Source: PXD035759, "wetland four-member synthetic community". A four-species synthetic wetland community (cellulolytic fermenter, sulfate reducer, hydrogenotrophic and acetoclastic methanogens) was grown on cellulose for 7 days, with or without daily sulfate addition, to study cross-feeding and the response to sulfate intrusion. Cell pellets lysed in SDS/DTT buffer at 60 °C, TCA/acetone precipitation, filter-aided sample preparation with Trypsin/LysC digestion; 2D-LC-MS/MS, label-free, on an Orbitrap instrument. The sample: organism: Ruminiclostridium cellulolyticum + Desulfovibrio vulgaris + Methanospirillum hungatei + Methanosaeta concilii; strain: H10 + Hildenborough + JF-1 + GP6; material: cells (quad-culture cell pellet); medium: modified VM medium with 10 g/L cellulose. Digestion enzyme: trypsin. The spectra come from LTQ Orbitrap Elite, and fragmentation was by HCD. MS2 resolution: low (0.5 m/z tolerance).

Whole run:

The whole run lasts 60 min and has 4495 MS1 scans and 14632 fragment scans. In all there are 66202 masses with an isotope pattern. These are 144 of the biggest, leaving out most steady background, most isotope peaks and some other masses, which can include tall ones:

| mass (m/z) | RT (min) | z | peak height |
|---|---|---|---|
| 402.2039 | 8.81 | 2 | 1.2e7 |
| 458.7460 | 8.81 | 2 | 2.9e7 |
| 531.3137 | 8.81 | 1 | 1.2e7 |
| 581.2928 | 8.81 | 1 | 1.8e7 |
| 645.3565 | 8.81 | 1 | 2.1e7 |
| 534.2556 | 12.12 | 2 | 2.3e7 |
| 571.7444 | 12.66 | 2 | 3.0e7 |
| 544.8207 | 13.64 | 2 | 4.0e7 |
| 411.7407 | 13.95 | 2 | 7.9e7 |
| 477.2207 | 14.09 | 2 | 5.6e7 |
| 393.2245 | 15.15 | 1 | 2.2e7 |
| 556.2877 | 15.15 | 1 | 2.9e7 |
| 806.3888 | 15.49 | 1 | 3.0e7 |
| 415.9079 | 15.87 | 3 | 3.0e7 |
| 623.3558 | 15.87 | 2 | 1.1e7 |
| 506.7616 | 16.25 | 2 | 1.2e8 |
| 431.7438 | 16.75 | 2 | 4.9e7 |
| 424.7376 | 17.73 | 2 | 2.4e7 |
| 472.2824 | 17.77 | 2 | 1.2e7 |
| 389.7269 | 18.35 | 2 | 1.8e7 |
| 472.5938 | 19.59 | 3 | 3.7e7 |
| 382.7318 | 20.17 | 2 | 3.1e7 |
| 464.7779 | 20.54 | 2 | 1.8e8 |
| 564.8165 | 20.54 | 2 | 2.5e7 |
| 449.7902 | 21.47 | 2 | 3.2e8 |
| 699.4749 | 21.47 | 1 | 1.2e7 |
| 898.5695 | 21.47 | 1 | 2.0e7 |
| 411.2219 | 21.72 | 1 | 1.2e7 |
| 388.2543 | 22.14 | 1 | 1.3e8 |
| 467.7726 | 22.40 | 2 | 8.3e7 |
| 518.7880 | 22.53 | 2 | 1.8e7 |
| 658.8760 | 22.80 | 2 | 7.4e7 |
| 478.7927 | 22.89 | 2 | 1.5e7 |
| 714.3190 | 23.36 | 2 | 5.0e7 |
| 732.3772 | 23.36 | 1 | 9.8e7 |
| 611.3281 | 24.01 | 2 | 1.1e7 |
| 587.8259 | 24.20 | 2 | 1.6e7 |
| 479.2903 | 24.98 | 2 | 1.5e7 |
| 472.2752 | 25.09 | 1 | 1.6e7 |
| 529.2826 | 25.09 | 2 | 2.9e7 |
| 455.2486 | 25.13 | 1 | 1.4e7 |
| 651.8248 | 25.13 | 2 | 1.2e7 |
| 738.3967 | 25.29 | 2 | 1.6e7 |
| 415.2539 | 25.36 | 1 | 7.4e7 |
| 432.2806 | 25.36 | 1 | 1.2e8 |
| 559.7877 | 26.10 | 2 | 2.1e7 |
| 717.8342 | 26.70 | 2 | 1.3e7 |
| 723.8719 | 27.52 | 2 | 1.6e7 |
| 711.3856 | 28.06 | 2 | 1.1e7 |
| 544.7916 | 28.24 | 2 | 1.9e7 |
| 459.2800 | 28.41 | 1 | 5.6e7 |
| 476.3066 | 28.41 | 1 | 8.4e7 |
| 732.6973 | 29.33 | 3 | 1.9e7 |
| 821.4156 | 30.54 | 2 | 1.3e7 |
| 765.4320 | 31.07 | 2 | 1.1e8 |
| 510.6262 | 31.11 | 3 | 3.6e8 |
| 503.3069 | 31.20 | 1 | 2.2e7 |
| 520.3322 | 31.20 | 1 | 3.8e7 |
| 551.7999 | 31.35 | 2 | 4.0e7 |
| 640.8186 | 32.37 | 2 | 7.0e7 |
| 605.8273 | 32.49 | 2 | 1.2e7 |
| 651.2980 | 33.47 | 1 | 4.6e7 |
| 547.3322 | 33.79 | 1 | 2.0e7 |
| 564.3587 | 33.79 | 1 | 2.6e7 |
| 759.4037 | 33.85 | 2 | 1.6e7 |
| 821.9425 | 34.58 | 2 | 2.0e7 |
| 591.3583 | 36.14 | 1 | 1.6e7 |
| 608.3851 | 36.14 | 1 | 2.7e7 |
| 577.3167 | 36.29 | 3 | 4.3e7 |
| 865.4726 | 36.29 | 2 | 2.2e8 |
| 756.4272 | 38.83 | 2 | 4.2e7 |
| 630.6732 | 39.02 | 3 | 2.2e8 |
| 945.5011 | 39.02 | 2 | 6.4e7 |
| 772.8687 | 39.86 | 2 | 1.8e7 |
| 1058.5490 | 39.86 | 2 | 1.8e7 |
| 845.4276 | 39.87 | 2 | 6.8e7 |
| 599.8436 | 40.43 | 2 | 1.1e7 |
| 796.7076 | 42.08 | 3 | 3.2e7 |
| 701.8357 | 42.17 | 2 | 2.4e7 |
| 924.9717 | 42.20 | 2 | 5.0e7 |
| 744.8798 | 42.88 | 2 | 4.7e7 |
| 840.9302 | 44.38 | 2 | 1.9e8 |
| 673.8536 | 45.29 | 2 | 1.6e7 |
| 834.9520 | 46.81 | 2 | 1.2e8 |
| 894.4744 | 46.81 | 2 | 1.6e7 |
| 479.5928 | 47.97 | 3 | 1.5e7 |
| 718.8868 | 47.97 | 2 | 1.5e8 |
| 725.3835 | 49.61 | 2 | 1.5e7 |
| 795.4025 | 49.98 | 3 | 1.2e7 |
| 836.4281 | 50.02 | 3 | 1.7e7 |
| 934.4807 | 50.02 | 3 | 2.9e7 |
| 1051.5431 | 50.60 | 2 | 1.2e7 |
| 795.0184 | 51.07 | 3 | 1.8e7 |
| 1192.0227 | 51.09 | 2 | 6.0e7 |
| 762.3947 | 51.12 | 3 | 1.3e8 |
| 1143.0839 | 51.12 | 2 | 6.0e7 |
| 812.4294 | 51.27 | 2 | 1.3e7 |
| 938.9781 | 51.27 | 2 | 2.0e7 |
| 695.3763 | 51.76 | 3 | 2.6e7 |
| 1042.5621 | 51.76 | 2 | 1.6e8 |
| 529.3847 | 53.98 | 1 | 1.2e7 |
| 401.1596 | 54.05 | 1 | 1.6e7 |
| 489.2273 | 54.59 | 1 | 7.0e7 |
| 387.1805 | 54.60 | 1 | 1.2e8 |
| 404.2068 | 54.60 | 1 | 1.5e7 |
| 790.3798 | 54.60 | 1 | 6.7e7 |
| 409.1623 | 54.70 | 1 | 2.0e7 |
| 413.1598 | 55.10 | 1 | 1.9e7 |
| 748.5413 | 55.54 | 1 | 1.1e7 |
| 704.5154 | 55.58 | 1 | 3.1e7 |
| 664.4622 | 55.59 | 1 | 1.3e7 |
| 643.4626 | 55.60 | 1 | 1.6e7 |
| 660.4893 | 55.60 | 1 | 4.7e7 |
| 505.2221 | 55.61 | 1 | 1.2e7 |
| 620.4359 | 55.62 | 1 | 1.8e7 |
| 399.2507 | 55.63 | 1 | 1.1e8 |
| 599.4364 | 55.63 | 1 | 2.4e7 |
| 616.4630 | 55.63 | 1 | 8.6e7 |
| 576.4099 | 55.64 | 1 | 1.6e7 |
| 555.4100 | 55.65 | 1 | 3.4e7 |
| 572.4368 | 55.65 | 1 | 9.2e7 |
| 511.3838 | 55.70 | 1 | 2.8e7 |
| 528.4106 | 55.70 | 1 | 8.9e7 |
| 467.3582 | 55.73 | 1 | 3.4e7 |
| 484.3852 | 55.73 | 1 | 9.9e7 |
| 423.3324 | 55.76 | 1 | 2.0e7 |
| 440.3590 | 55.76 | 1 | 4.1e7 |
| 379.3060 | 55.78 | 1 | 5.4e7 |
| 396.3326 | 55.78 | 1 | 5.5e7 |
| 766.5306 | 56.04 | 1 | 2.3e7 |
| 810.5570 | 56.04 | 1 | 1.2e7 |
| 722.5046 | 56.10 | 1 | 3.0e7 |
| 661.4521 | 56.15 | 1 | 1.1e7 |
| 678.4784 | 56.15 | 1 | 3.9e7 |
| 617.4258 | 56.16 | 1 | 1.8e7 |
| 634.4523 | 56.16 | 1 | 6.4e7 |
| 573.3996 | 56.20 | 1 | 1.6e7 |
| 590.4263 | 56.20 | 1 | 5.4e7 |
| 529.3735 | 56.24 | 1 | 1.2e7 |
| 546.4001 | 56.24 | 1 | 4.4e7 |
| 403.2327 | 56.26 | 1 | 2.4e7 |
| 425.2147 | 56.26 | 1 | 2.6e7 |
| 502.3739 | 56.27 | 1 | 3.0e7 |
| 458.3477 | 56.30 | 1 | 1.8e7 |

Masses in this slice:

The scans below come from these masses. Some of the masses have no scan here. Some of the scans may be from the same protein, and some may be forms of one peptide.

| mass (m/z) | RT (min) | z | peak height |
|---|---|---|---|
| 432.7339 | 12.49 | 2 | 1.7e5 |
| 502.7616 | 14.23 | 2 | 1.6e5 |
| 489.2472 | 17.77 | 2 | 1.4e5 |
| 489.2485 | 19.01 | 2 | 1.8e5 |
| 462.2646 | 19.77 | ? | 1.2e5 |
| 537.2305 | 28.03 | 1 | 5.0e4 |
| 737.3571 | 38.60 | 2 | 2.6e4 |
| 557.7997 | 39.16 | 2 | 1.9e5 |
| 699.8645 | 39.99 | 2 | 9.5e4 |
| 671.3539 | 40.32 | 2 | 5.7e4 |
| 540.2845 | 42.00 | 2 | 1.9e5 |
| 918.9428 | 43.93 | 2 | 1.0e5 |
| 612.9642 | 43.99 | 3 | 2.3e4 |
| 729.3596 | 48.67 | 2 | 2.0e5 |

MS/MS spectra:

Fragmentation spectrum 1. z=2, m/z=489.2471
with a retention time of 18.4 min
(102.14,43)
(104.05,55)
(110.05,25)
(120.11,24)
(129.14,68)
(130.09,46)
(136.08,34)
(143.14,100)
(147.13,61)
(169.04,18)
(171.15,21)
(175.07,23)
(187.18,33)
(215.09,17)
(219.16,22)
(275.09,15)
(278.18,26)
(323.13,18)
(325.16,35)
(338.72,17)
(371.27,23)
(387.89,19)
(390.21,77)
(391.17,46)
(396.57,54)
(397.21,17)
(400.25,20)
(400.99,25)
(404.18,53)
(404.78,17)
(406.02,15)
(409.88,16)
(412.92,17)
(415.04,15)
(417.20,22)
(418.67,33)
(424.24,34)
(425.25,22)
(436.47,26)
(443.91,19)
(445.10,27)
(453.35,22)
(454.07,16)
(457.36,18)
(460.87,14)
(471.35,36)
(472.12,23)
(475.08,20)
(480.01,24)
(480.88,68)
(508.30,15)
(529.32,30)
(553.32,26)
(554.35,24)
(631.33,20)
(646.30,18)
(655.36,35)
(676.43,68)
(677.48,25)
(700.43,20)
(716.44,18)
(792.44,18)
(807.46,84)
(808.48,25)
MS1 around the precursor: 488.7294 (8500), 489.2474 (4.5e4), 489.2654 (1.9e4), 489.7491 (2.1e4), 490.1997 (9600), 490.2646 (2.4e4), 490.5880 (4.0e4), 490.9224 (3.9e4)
Fragment matches:
* 104.05 = Imm-M
* 110.05 = Imm-H
* 129.14 = y1-18
* 136.08 = Imm-Y
* 147.13 = y1
* 169.04 = b2-17
* 278.18 = y2
* 323.13 = b3
* 424.24 = b4
* 554.35 = y4
* 655.36 = y5
* 700.43 = b6
* 792.44 = y6
Proposed sequence: ANHTYLMK [99%]
Protein: Fructose-bisphosphate aldolase (Ccel_2222, B8I4R0)

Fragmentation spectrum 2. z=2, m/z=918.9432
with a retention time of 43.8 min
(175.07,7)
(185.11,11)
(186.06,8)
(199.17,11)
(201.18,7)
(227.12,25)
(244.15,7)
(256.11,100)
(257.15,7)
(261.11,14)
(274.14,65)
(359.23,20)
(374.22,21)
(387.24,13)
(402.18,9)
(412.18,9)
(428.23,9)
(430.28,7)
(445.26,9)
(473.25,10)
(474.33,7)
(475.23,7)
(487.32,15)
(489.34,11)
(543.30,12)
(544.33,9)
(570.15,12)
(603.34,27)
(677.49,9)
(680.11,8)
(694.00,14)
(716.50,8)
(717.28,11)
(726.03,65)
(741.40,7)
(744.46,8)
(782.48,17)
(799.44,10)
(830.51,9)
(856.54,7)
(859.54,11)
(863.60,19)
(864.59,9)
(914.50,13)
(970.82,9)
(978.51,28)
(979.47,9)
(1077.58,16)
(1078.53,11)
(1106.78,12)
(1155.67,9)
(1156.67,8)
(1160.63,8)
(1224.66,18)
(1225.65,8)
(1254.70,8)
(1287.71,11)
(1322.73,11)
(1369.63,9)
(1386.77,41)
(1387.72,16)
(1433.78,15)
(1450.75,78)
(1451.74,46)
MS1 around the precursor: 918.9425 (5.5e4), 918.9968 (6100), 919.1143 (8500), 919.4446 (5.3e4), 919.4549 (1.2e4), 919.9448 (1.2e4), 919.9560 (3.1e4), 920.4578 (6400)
Fragment matches:
* 175.07 = b2
* 244.15 = y3-17
* 256.11 = b3-18
* 261.11 = y3
* 274.14 = b3
* 359.23 = a4
* 387.24 = b4
* 489.34 = y5
* 603.34 = y6
* 677.49 = y12^2
* 716.50 = y7
* 726.03 = y13^2
* 782.48 = y14^2
* 859.54 = b8
* 863.60 = y8
* 864.59 = y8+i
* 978.51 = y9
* 979.47 = y9+i
* 1077.58 = y10
* 1078.53 = y10+i
* 1224.66 = y11
* 1225.65 = y11+i
* 1433.78 = y13-17
* 1450.75 = y13
* 1451.74 = y13+i
Proposed sequence: SSVIPEFVDM(ox)INNNGGK [99%]
Protein: Fructose-bisphosphate aldolase (Ccel_2222, B8I4R0)

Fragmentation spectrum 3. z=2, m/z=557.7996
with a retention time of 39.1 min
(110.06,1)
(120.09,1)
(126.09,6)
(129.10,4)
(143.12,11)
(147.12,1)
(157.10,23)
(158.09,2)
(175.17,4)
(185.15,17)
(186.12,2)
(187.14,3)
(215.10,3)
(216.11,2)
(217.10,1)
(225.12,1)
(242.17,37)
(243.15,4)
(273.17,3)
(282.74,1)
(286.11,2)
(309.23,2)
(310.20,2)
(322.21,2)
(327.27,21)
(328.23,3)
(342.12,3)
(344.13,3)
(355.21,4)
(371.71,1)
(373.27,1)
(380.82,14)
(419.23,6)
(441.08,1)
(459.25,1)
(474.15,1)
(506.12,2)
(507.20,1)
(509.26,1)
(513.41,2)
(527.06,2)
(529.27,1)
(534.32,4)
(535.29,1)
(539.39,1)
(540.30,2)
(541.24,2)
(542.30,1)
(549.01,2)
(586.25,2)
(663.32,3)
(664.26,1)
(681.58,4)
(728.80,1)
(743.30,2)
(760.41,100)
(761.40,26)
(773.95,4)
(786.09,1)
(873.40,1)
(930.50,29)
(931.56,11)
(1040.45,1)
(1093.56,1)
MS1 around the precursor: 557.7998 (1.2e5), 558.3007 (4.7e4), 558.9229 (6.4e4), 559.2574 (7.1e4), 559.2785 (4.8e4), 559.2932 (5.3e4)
Fragment matches:
* 157.10 = y1-18 or a2
* 175.17 = y1
* 185.15 = b2
* 242.17 = b3
* 327.27 = a4
* 355.21 = b4
* 380.82 = y6^2
* 419.23 = y3
* 534.32 = y4
* 535.29 = y4+i
* 663.32 = y5
* 664.26 = y5+i
* 760.41 = y6
* 761.40 = y6+i
* 930.50 = y8
* 931.56 = y8+i
Proposed sequence: AIGIPEDMLR [99%]
Protein: Fructose-bisphosphate aldolase (Ccel_2222, B8I4R0)

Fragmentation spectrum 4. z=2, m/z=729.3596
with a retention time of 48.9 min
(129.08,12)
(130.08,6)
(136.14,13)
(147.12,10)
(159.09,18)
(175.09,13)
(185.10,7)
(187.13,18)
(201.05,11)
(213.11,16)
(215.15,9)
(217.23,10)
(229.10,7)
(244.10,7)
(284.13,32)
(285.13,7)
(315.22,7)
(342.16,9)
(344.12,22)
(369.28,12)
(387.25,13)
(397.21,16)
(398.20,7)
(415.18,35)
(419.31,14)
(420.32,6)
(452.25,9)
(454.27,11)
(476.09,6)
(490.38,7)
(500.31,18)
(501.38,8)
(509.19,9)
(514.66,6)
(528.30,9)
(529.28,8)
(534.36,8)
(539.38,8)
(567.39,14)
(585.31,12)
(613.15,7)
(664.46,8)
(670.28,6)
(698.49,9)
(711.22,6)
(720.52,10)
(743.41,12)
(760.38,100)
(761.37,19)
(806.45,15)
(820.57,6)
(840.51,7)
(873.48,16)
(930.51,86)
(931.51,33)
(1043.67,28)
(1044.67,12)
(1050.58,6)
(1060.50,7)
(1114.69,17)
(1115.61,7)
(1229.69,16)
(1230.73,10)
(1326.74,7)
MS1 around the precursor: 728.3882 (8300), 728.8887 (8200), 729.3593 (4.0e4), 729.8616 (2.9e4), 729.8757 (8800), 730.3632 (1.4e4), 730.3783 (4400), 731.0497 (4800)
Relative to scan 3, this peptide measures about 343.12 Da heavier. Shared peaks include scan 3's y1, y3, y4, y6 and y8. Shifted by that mass: that scan's b2 to 528.30 (b5 here), b3 to 585.31 (b6 here), b4 to 698.49 (b7 here).
Fragment matches:
* 175.09 = y1
* 201.05 = a2
* 229.10 = b2
* 344.12 = b3
* 387.25 = a4
* 397.21 = b4-18
* 415.18 = b4
* 419.31 = y3
* 500.31 = a5
* 528.30 = b5
* 534.36 = y4
* 585.31 = b6
* 698.49 = b7
* 720.52 = prec-18^2
* 743.41 = y6-17
* 760.38 = y6
* 761.37 = y6+i
* 873.48 = y7
* 930.51 = y8
* 931.51 = y8+i
* 1043.67 = y9
* 1044.67 = y9+i
* 1114.69 = y10
* 1115.61 = y10+i
* 1229.69 = y11
* 1230.73 = y11+i
* 1326.74 = y12
Proposed sequence: MPDAIGIPEDMLR [99%]
Protein: Fructose-bisphosphate aldolase (Ccel_2222, B8I4R0)

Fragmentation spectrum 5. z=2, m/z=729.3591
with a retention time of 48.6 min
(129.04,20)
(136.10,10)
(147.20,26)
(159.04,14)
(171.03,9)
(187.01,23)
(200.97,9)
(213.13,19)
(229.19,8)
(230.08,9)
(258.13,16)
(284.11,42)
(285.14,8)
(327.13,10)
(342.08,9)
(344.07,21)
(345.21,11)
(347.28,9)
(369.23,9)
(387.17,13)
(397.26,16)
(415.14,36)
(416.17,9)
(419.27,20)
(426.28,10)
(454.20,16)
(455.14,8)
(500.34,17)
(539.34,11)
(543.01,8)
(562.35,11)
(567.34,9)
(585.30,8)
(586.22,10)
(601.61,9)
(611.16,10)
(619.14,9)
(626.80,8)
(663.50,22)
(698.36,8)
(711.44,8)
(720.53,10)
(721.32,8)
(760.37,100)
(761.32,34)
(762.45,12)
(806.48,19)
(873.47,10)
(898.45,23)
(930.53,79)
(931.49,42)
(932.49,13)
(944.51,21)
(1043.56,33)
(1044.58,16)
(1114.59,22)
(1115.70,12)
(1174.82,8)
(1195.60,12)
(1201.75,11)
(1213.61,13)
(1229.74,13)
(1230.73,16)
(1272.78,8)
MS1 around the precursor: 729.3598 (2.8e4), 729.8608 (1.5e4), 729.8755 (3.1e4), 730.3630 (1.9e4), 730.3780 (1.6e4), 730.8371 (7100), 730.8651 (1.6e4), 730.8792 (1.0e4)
The same precursor as scan 4 and at about the same time. Recurring here: that scan's b7, y3, y6, y7, y8, y9, y10 and y11.
Fragment matches:
* 229.19 = b2
* 344.07 = b3
* 387.17 = a4
* 397.26 = b4-18
* 415.14 = b4
* 416.17 = b4+i
* 419.27 = y3
* 500.34 = a5
* 567.34 = b6-18
* 585.30 = b6
* 698.36 = b7
* 720.53 = prec-18^2
* 760.37 = y6
* 761.32 = y6+i
* 873.47 = y7
* 930.53 = y8
* 931.49 = y8+i
* 1043.56 = y9
* 1044.58 = y9+i
* 1114.59 = y10
* 1115.70 = y10+i
* 1229.74 = y11
Proposed sequence: MPDAIGIPEDMLR [99%]
Protein: Fructose-bisphosphate aldolase (Ccel_2222, B8I4R0)

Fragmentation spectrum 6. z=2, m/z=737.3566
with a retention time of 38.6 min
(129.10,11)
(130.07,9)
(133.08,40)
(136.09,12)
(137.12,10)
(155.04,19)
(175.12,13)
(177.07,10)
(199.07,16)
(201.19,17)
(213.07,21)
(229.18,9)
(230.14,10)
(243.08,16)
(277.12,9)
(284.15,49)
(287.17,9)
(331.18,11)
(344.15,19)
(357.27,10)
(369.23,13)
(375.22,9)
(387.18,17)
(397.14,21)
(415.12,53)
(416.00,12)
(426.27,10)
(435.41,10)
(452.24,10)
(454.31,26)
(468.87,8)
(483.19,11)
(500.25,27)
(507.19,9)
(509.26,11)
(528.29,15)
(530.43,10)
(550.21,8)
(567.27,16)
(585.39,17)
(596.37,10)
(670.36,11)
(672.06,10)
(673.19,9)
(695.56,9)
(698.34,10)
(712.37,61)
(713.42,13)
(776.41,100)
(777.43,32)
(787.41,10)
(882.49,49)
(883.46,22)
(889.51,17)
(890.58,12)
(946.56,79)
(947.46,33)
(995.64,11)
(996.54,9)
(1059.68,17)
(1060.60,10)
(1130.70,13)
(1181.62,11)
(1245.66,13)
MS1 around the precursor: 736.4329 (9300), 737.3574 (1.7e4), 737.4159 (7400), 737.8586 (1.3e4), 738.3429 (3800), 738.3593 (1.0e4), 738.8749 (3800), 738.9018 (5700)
Relative to scan 4, this peptide measures about 15.99 Da heavier. Recurring here: scan 4's b2, b3, b4, b5, b6, b7 and y1. Moved by the same mass: that scan's y3 to 435.41, y4 to 550.21, y6 to 776.41, y7 to 889.51, y8 to 946.56.
Fragment matches:
* 175.12 = y1
* 201.19 = a2
* 229.18 = b2
* 344.15 = b3
* 387.18 = a4
* 397.14 = b4-18
* 415.12 = b4
* 416.00 = b4+i
* 435.41 = y3
* 500.25 = a5
* 528.29 = b5
* 530.43 = y9^2
* 550.21 = y4
* 567.27 = b6-18
* 585.39 = b6
* 670.36 = a7
* 672.06 = y12^2
* 698.34 = b7
* 776.41 = y6
* 777.43 = y6+i
* 889.51 = y7
* 946.56 = y8
* 947.46 = y8+i
* 1059.68 = y9
* 1060.60 = y9+i
* 1130.70 = y10
* 1245.66 = y11
Proposed sequence: MPDAIGIPEDM(ox)LR [99%]
Protein: Fructose-bisphosphate aldolase (Ccel_2222, B8I4R0)

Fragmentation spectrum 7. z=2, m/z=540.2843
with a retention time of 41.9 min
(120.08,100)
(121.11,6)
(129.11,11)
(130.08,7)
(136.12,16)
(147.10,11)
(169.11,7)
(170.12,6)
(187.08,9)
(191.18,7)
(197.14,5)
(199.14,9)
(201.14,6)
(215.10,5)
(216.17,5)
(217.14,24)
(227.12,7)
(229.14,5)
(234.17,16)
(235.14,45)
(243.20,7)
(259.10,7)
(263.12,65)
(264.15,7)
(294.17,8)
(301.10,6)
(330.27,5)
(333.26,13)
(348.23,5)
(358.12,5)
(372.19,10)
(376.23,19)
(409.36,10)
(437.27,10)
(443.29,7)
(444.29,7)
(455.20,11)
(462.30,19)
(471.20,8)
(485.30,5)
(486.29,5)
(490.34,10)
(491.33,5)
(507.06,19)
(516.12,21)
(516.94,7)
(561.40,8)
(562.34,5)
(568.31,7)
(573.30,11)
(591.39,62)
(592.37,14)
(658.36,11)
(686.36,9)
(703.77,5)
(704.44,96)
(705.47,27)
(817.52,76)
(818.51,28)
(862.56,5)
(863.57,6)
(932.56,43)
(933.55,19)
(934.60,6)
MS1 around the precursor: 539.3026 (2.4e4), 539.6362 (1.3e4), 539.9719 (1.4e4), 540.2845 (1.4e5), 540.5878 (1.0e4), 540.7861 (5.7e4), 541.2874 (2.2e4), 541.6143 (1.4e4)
Fragment matches:
* 129.11 = y1-18
* 147.10 = y1
* 217.14 = y2-17
* 234.17 = y2
* 235.14 = a2
* 263.12 = b2
* 333.26 = y3
* 348.23 = a3
* 358.12 = b3-18
* 376.23 = b3
* 409.36 = y7^2
* 462.30 = y4
* 573.30 = y5-18
* 591.39 = y5
* 592.37 = y5+i
* 704.44 = y6
* 705.47 = y6+i
* 817.52 = y7
* 818.51 = y7+i
* 932.56 = y8
Proposed sequence: FDILEEVSK [99%]
Protein: Fructose-bisphosphate aldolase (Ccel_2222, B8I4R0)

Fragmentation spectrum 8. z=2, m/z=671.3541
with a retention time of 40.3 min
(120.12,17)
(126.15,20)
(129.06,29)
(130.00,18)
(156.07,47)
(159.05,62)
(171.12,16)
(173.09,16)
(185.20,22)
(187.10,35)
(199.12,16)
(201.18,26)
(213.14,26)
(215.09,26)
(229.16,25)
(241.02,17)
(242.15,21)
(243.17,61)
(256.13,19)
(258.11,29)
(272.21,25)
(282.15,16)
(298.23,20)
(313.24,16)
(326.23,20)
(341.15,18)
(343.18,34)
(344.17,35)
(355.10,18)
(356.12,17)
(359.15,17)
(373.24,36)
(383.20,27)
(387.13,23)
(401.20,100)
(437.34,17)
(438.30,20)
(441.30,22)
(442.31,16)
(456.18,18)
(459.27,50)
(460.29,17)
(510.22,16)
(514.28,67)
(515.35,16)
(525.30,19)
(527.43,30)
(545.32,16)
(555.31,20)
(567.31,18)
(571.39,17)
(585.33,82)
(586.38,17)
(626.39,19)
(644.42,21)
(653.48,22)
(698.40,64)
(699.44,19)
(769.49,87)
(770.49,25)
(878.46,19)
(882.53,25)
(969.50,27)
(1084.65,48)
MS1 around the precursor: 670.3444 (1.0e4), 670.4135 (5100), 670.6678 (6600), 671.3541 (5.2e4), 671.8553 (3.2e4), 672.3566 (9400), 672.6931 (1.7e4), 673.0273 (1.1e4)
Fragment matches:
* 156.07 = y1
* 159.05 = b2
* 243.17 = y2
* 258.11 = b3
* 344.17 = y3
* 355.10 = b4-18
* 373.24 = b4
* 383.20 = y4-18
* 401.20 = y4
* 514.28 = y5
* 515.35 = y5+i
* 545.32 = a6
* 555.31 = b6-18
* 567.31 = y6-18
* 585.33 = y6
* 586.38 = y6+i
* 626.39 = b7-18
* 644.42 = b7
* 698.40 = y7
* 699.44 = y7+i
* 769.49 = y8
* 770.49 = y8+i
* 882.53 = y9
* 969.50 = y10
* 1084.65 = y11
Proposed sequence: TGVDSLAIAIGTSH [99%]
Protein: Fructose-bisphosphate aldolase (Ccel_2222, B8I4R0)

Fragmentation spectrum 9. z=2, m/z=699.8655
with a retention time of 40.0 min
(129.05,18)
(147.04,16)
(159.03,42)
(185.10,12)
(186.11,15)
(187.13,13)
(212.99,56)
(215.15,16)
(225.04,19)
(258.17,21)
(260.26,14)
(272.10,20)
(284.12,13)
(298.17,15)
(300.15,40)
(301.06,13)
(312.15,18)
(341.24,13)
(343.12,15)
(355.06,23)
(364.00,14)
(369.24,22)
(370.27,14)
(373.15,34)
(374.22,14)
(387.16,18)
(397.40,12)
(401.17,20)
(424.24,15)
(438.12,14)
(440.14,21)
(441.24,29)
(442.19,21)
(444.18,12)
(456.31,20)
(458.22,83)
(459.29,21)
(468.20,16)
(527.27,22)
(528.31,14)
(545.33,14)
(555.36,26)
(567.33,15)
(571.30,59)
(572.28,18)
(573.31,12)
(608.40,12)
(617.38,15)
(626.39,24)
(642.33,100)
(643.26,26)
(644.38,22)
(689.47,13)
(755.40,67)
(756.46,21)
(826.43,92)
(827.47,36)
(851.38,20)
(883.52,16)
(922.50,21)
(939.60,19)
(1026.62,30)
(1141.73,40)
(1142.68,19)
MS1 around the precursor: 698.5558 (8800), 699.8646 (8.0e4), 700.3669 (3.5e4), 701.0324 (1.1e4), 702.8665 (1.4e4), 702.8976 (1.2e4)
Relative to scan 8, this peptide measures about 57.02 Da heavier. Recurring here: scan 8's b2, b3 and b4. Shifted by that mass: that scan's y1 to 212.99 (y2 here), y2 to 300.15 (y3 here), y3 to 401.17 (y4 here), y4 to 458.22 (y5 here), y5 to 571.30 (y6 here).
Fragment matches:
* 159.03 = b2
* 212.99 = y2
* 258.17 = b3
* 300.15 = y3
* 373.15 = b4
* 401.17 = y4
* 458.22 = y5
* 459.29 = y5+i
* 545.33 = a6
* 555.36 = b6-18
* 571.30 = y6
* 572.28 = y6+i
* 573.31 = b6
* 626.39 = b7-18
* 642.33 = y7
* 643.26 = y7+i
* 755.40 = y8
* 756.46 = y8+i
* 826.43 = y9
* 827.47 = y9+i
* 939.60 = y10
* 1026.62 = y11
* 1141.73 = y12
* 1142.68 = y12+i
Proposed sequence: TGVDSLAIAIGTSHG [99%]
Protein: Fructose-bisphosphate aldolase (Ccel_2222, B8I4R0)

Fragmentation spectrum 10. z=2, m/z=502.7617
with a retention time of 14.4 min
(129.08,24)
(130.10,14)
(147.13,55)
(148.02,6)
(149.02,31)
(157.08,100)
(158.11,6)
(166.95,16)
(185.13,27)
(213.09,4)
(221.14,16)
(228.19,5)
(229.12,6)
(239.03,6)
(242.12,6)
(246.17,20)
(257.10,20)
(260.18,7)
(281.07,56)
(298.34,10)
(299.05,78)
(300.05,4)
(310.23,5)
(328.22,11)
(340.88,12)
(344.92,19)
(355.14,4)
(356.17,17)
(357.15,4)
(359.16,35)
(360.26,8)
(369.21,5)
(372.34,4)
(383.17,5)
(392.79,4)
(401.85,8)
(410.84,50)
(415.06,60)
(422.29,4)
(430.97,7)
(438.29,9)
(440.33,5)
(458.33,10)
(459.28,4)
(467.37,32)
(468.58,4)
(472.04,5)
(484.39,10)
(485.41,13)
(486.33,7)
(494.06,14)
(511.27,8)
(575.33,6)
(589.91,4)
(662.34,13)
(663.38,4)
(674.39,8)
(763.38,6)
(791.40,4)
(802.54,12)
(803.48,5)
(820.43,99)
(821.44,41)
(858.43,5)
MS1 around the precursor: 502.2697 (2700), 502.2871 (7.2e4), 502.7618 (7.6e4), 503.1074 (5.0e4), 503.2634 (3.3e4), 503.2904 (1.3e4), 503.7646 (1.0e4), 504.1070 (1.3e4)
Fragment matches:
* 129.08 = y1-18
* 147.13 = y1
* 157.08 = a2
* 166.95 = b2-18
* 185.13 = b2
* 242.12 = b3
* 310.23 = y2
* 410.84 = y8^2
* 438.29 = y4
* 458.33 = y9-18^2
* 467.37 = y9^2
* 494.06 = prec-18^2
* 575.33 = y5
* 662.34 = y6
* 663.38 = y6+i
* 763.38 = y7
* 820.43 = y8
* 821.44 = y8+i
* 858.43 = b9
Proposed sequence: AIGTSHGAYK [99%]
Protein: Fructose-bisphosphate aldolase (Ccel_2222, B8I4R0)

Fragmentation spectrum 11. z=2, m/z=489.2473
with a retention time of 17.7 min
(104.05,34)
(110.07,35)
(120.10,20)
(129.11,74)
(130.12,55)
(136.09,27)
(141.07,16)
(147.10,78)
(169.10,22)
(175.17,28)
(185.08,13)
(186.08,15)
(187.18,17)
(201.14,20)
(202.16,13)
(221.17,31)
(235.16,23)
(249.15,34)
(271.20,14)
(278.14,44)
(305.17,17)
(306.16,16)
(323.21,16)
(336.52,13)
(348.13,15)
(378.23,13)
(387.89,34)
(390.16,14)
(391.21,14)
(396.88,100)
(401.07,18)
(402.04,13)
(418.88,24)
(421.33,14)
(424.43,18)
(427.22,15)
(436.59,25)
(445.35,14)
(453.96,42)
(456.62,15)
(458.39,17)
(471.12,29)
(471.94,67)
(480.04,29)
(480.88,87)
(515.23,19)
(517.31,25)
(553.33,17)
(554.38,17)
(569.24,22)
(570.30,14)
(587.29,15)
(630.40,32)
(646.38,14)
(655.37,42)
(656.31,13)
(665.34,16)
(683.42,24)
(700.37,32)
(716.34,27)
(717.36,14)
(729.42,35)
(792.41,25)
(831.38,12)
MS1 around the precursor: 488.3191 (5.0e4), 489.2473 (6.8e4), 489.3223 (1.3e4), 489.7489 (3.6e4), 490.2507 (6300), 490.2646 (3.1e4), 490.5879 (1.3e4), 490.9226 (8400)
Same precursor as scan 1. Recurring here: that scan's b3, b6, y1, y2, y4, y5 and y6.
Fragment matches:
* 104.05 = Imm-M
* 110.07 = Imm-H
* 129.11 = y1-18
* 136.09 = Imm-Y
* 147.10 = y1
* 169.10 = b2-17
* 186.08 = b2
* 278.14 = y2
* 305.17 = b3-18
* 323.21 = b3
* 391.21 = y3
* 396.88 = y6^2
* 453.96 = y7^2
* 554.38 = y4
* 569.24 = b5-18
* 587.29 = b5
* 655.37 = y5
* 656.31 = y5+i
* 700.37 = b6
* 792.41 = y6
* 831.38 = b7
Proposed sequence: ANHTYLMK [99%]
Protein: Fructose-bisphosphate aldolase (Ccel_2222, B8I4R0)

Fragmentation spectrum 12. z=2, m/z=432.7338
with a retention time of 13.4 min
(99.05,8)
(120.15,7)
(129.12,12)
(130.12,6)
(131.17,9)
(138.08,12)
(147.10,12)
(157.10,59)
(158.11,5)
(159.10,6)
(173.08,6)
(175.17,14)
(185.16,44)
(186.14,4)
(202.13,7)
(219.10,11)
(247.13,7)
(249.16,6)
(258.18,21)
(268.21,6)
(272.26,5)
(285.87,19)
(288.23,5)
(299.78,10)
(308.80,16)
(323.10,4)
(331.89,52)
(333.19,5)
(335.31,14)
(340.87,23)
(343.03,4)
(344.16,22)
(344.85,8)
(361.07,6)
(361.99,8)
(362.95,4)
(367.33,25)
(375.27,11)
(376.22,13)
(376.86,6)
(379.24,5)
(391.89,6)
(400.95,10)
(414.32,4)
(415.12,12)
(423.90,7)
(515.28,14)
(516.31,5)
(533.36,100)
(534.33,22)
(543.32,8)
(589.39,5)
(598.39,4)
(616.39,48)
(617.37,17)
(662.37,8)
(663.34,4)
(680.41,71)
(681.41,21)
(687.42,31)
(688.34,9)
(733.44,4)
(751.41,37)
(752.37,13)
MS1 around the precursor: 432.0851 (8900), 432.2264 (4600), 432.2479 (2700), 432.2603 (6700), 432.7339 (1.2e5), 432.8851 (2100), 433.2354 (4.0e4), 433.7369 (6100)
Fragment matches:
* 157.10 = a2 or y1-18
* 175.17 = y1
* 185.16 = b2
* 288.23 = y2
* 331.89 = y6-18^2
* 340.87 = y6^2
* 375.27 = y3
* 376.22 = y7^2
* 414.32 = y4-18
* 423.90 = prec-18^2
* 515.28 = y5-18
* 533.36 = y5
* 534.33 = y5+i
* 680.41 = y6
* 681.41 = y6+i
* 733.44 = y7-18
* 751.41 = y7
* 752.37 = y7+i
Proposed sequence: LAM(ox)TGSIR [99%]
Protein: Fructose-bisphosphate aldolase (Ccel_2222, B8I4R0)

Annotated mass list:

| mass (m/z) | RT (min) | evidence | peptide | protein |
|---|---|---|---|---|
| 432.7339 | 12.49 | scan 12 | LAM(ox)TGSIR | Fructose-bisphosphate aldolase (B8I4R0) |
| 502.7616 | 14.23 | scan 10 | AIGTSHGAYK | Fructose-bisphosphate aldolase (B8I4R0) |
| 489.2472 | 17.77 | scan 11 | ANHTYLMK | Fructose-bisphosphate aldolase (B8I4R0) |
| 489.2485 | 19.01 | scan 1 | ANHTYLMK | Fructose-bisphosphate aldolase (B8I4R0) |
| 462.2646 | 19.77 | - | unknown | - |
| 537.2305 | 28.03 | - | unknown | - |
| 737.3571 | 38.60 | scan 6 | MPDAIGIPEDM(ox)LR | Fructose-bisphosphate aldolase (B8I4R0) |
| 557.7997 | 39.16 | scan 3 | AIGIPEDMLR | Fructose-bisphosphate aldolase (B8I4R0) |
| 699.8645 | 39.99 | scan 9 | TGVDSLAIAIGTSHG | Fructose-bisphosphate aldolase (B8I4R0) |
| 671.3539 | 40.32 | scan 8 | TGVDSLAIAIGTSH | Fructose-bisphosphate aldolase (B8I4R0) |
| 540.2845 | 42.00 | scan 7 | FDILEEVSK | Fructose-bisphosphate aldolase (B8I4R0) |
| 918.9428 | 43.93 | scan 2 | SSVIPEFVDM(ox)INNNGGK | Fructose-bisphosphate aldolase (B8I4R0) |
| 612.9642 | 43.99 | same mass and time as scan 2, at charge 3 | SSVIPEFVDM(ox)INNNGGK | Fructose-bisphosphate aldolase (B8I4R0) |
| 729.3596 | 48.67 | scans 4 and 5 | MPDAIGIPEDMLR | Fructose-bisphosphate aldolase (B8I4R0) |

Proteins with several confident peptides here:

- Scans 1, 2, 3, 4, 5, 6, 7, 8, 9, 10, 11 and 12: 9 peptides of Fructose-bisphosphate aldolase (Ccel_2222, B8I4R0). These scans cover residues 57-64, 167-184, 195-203, 216-245 and 263-270 of its 311 residues.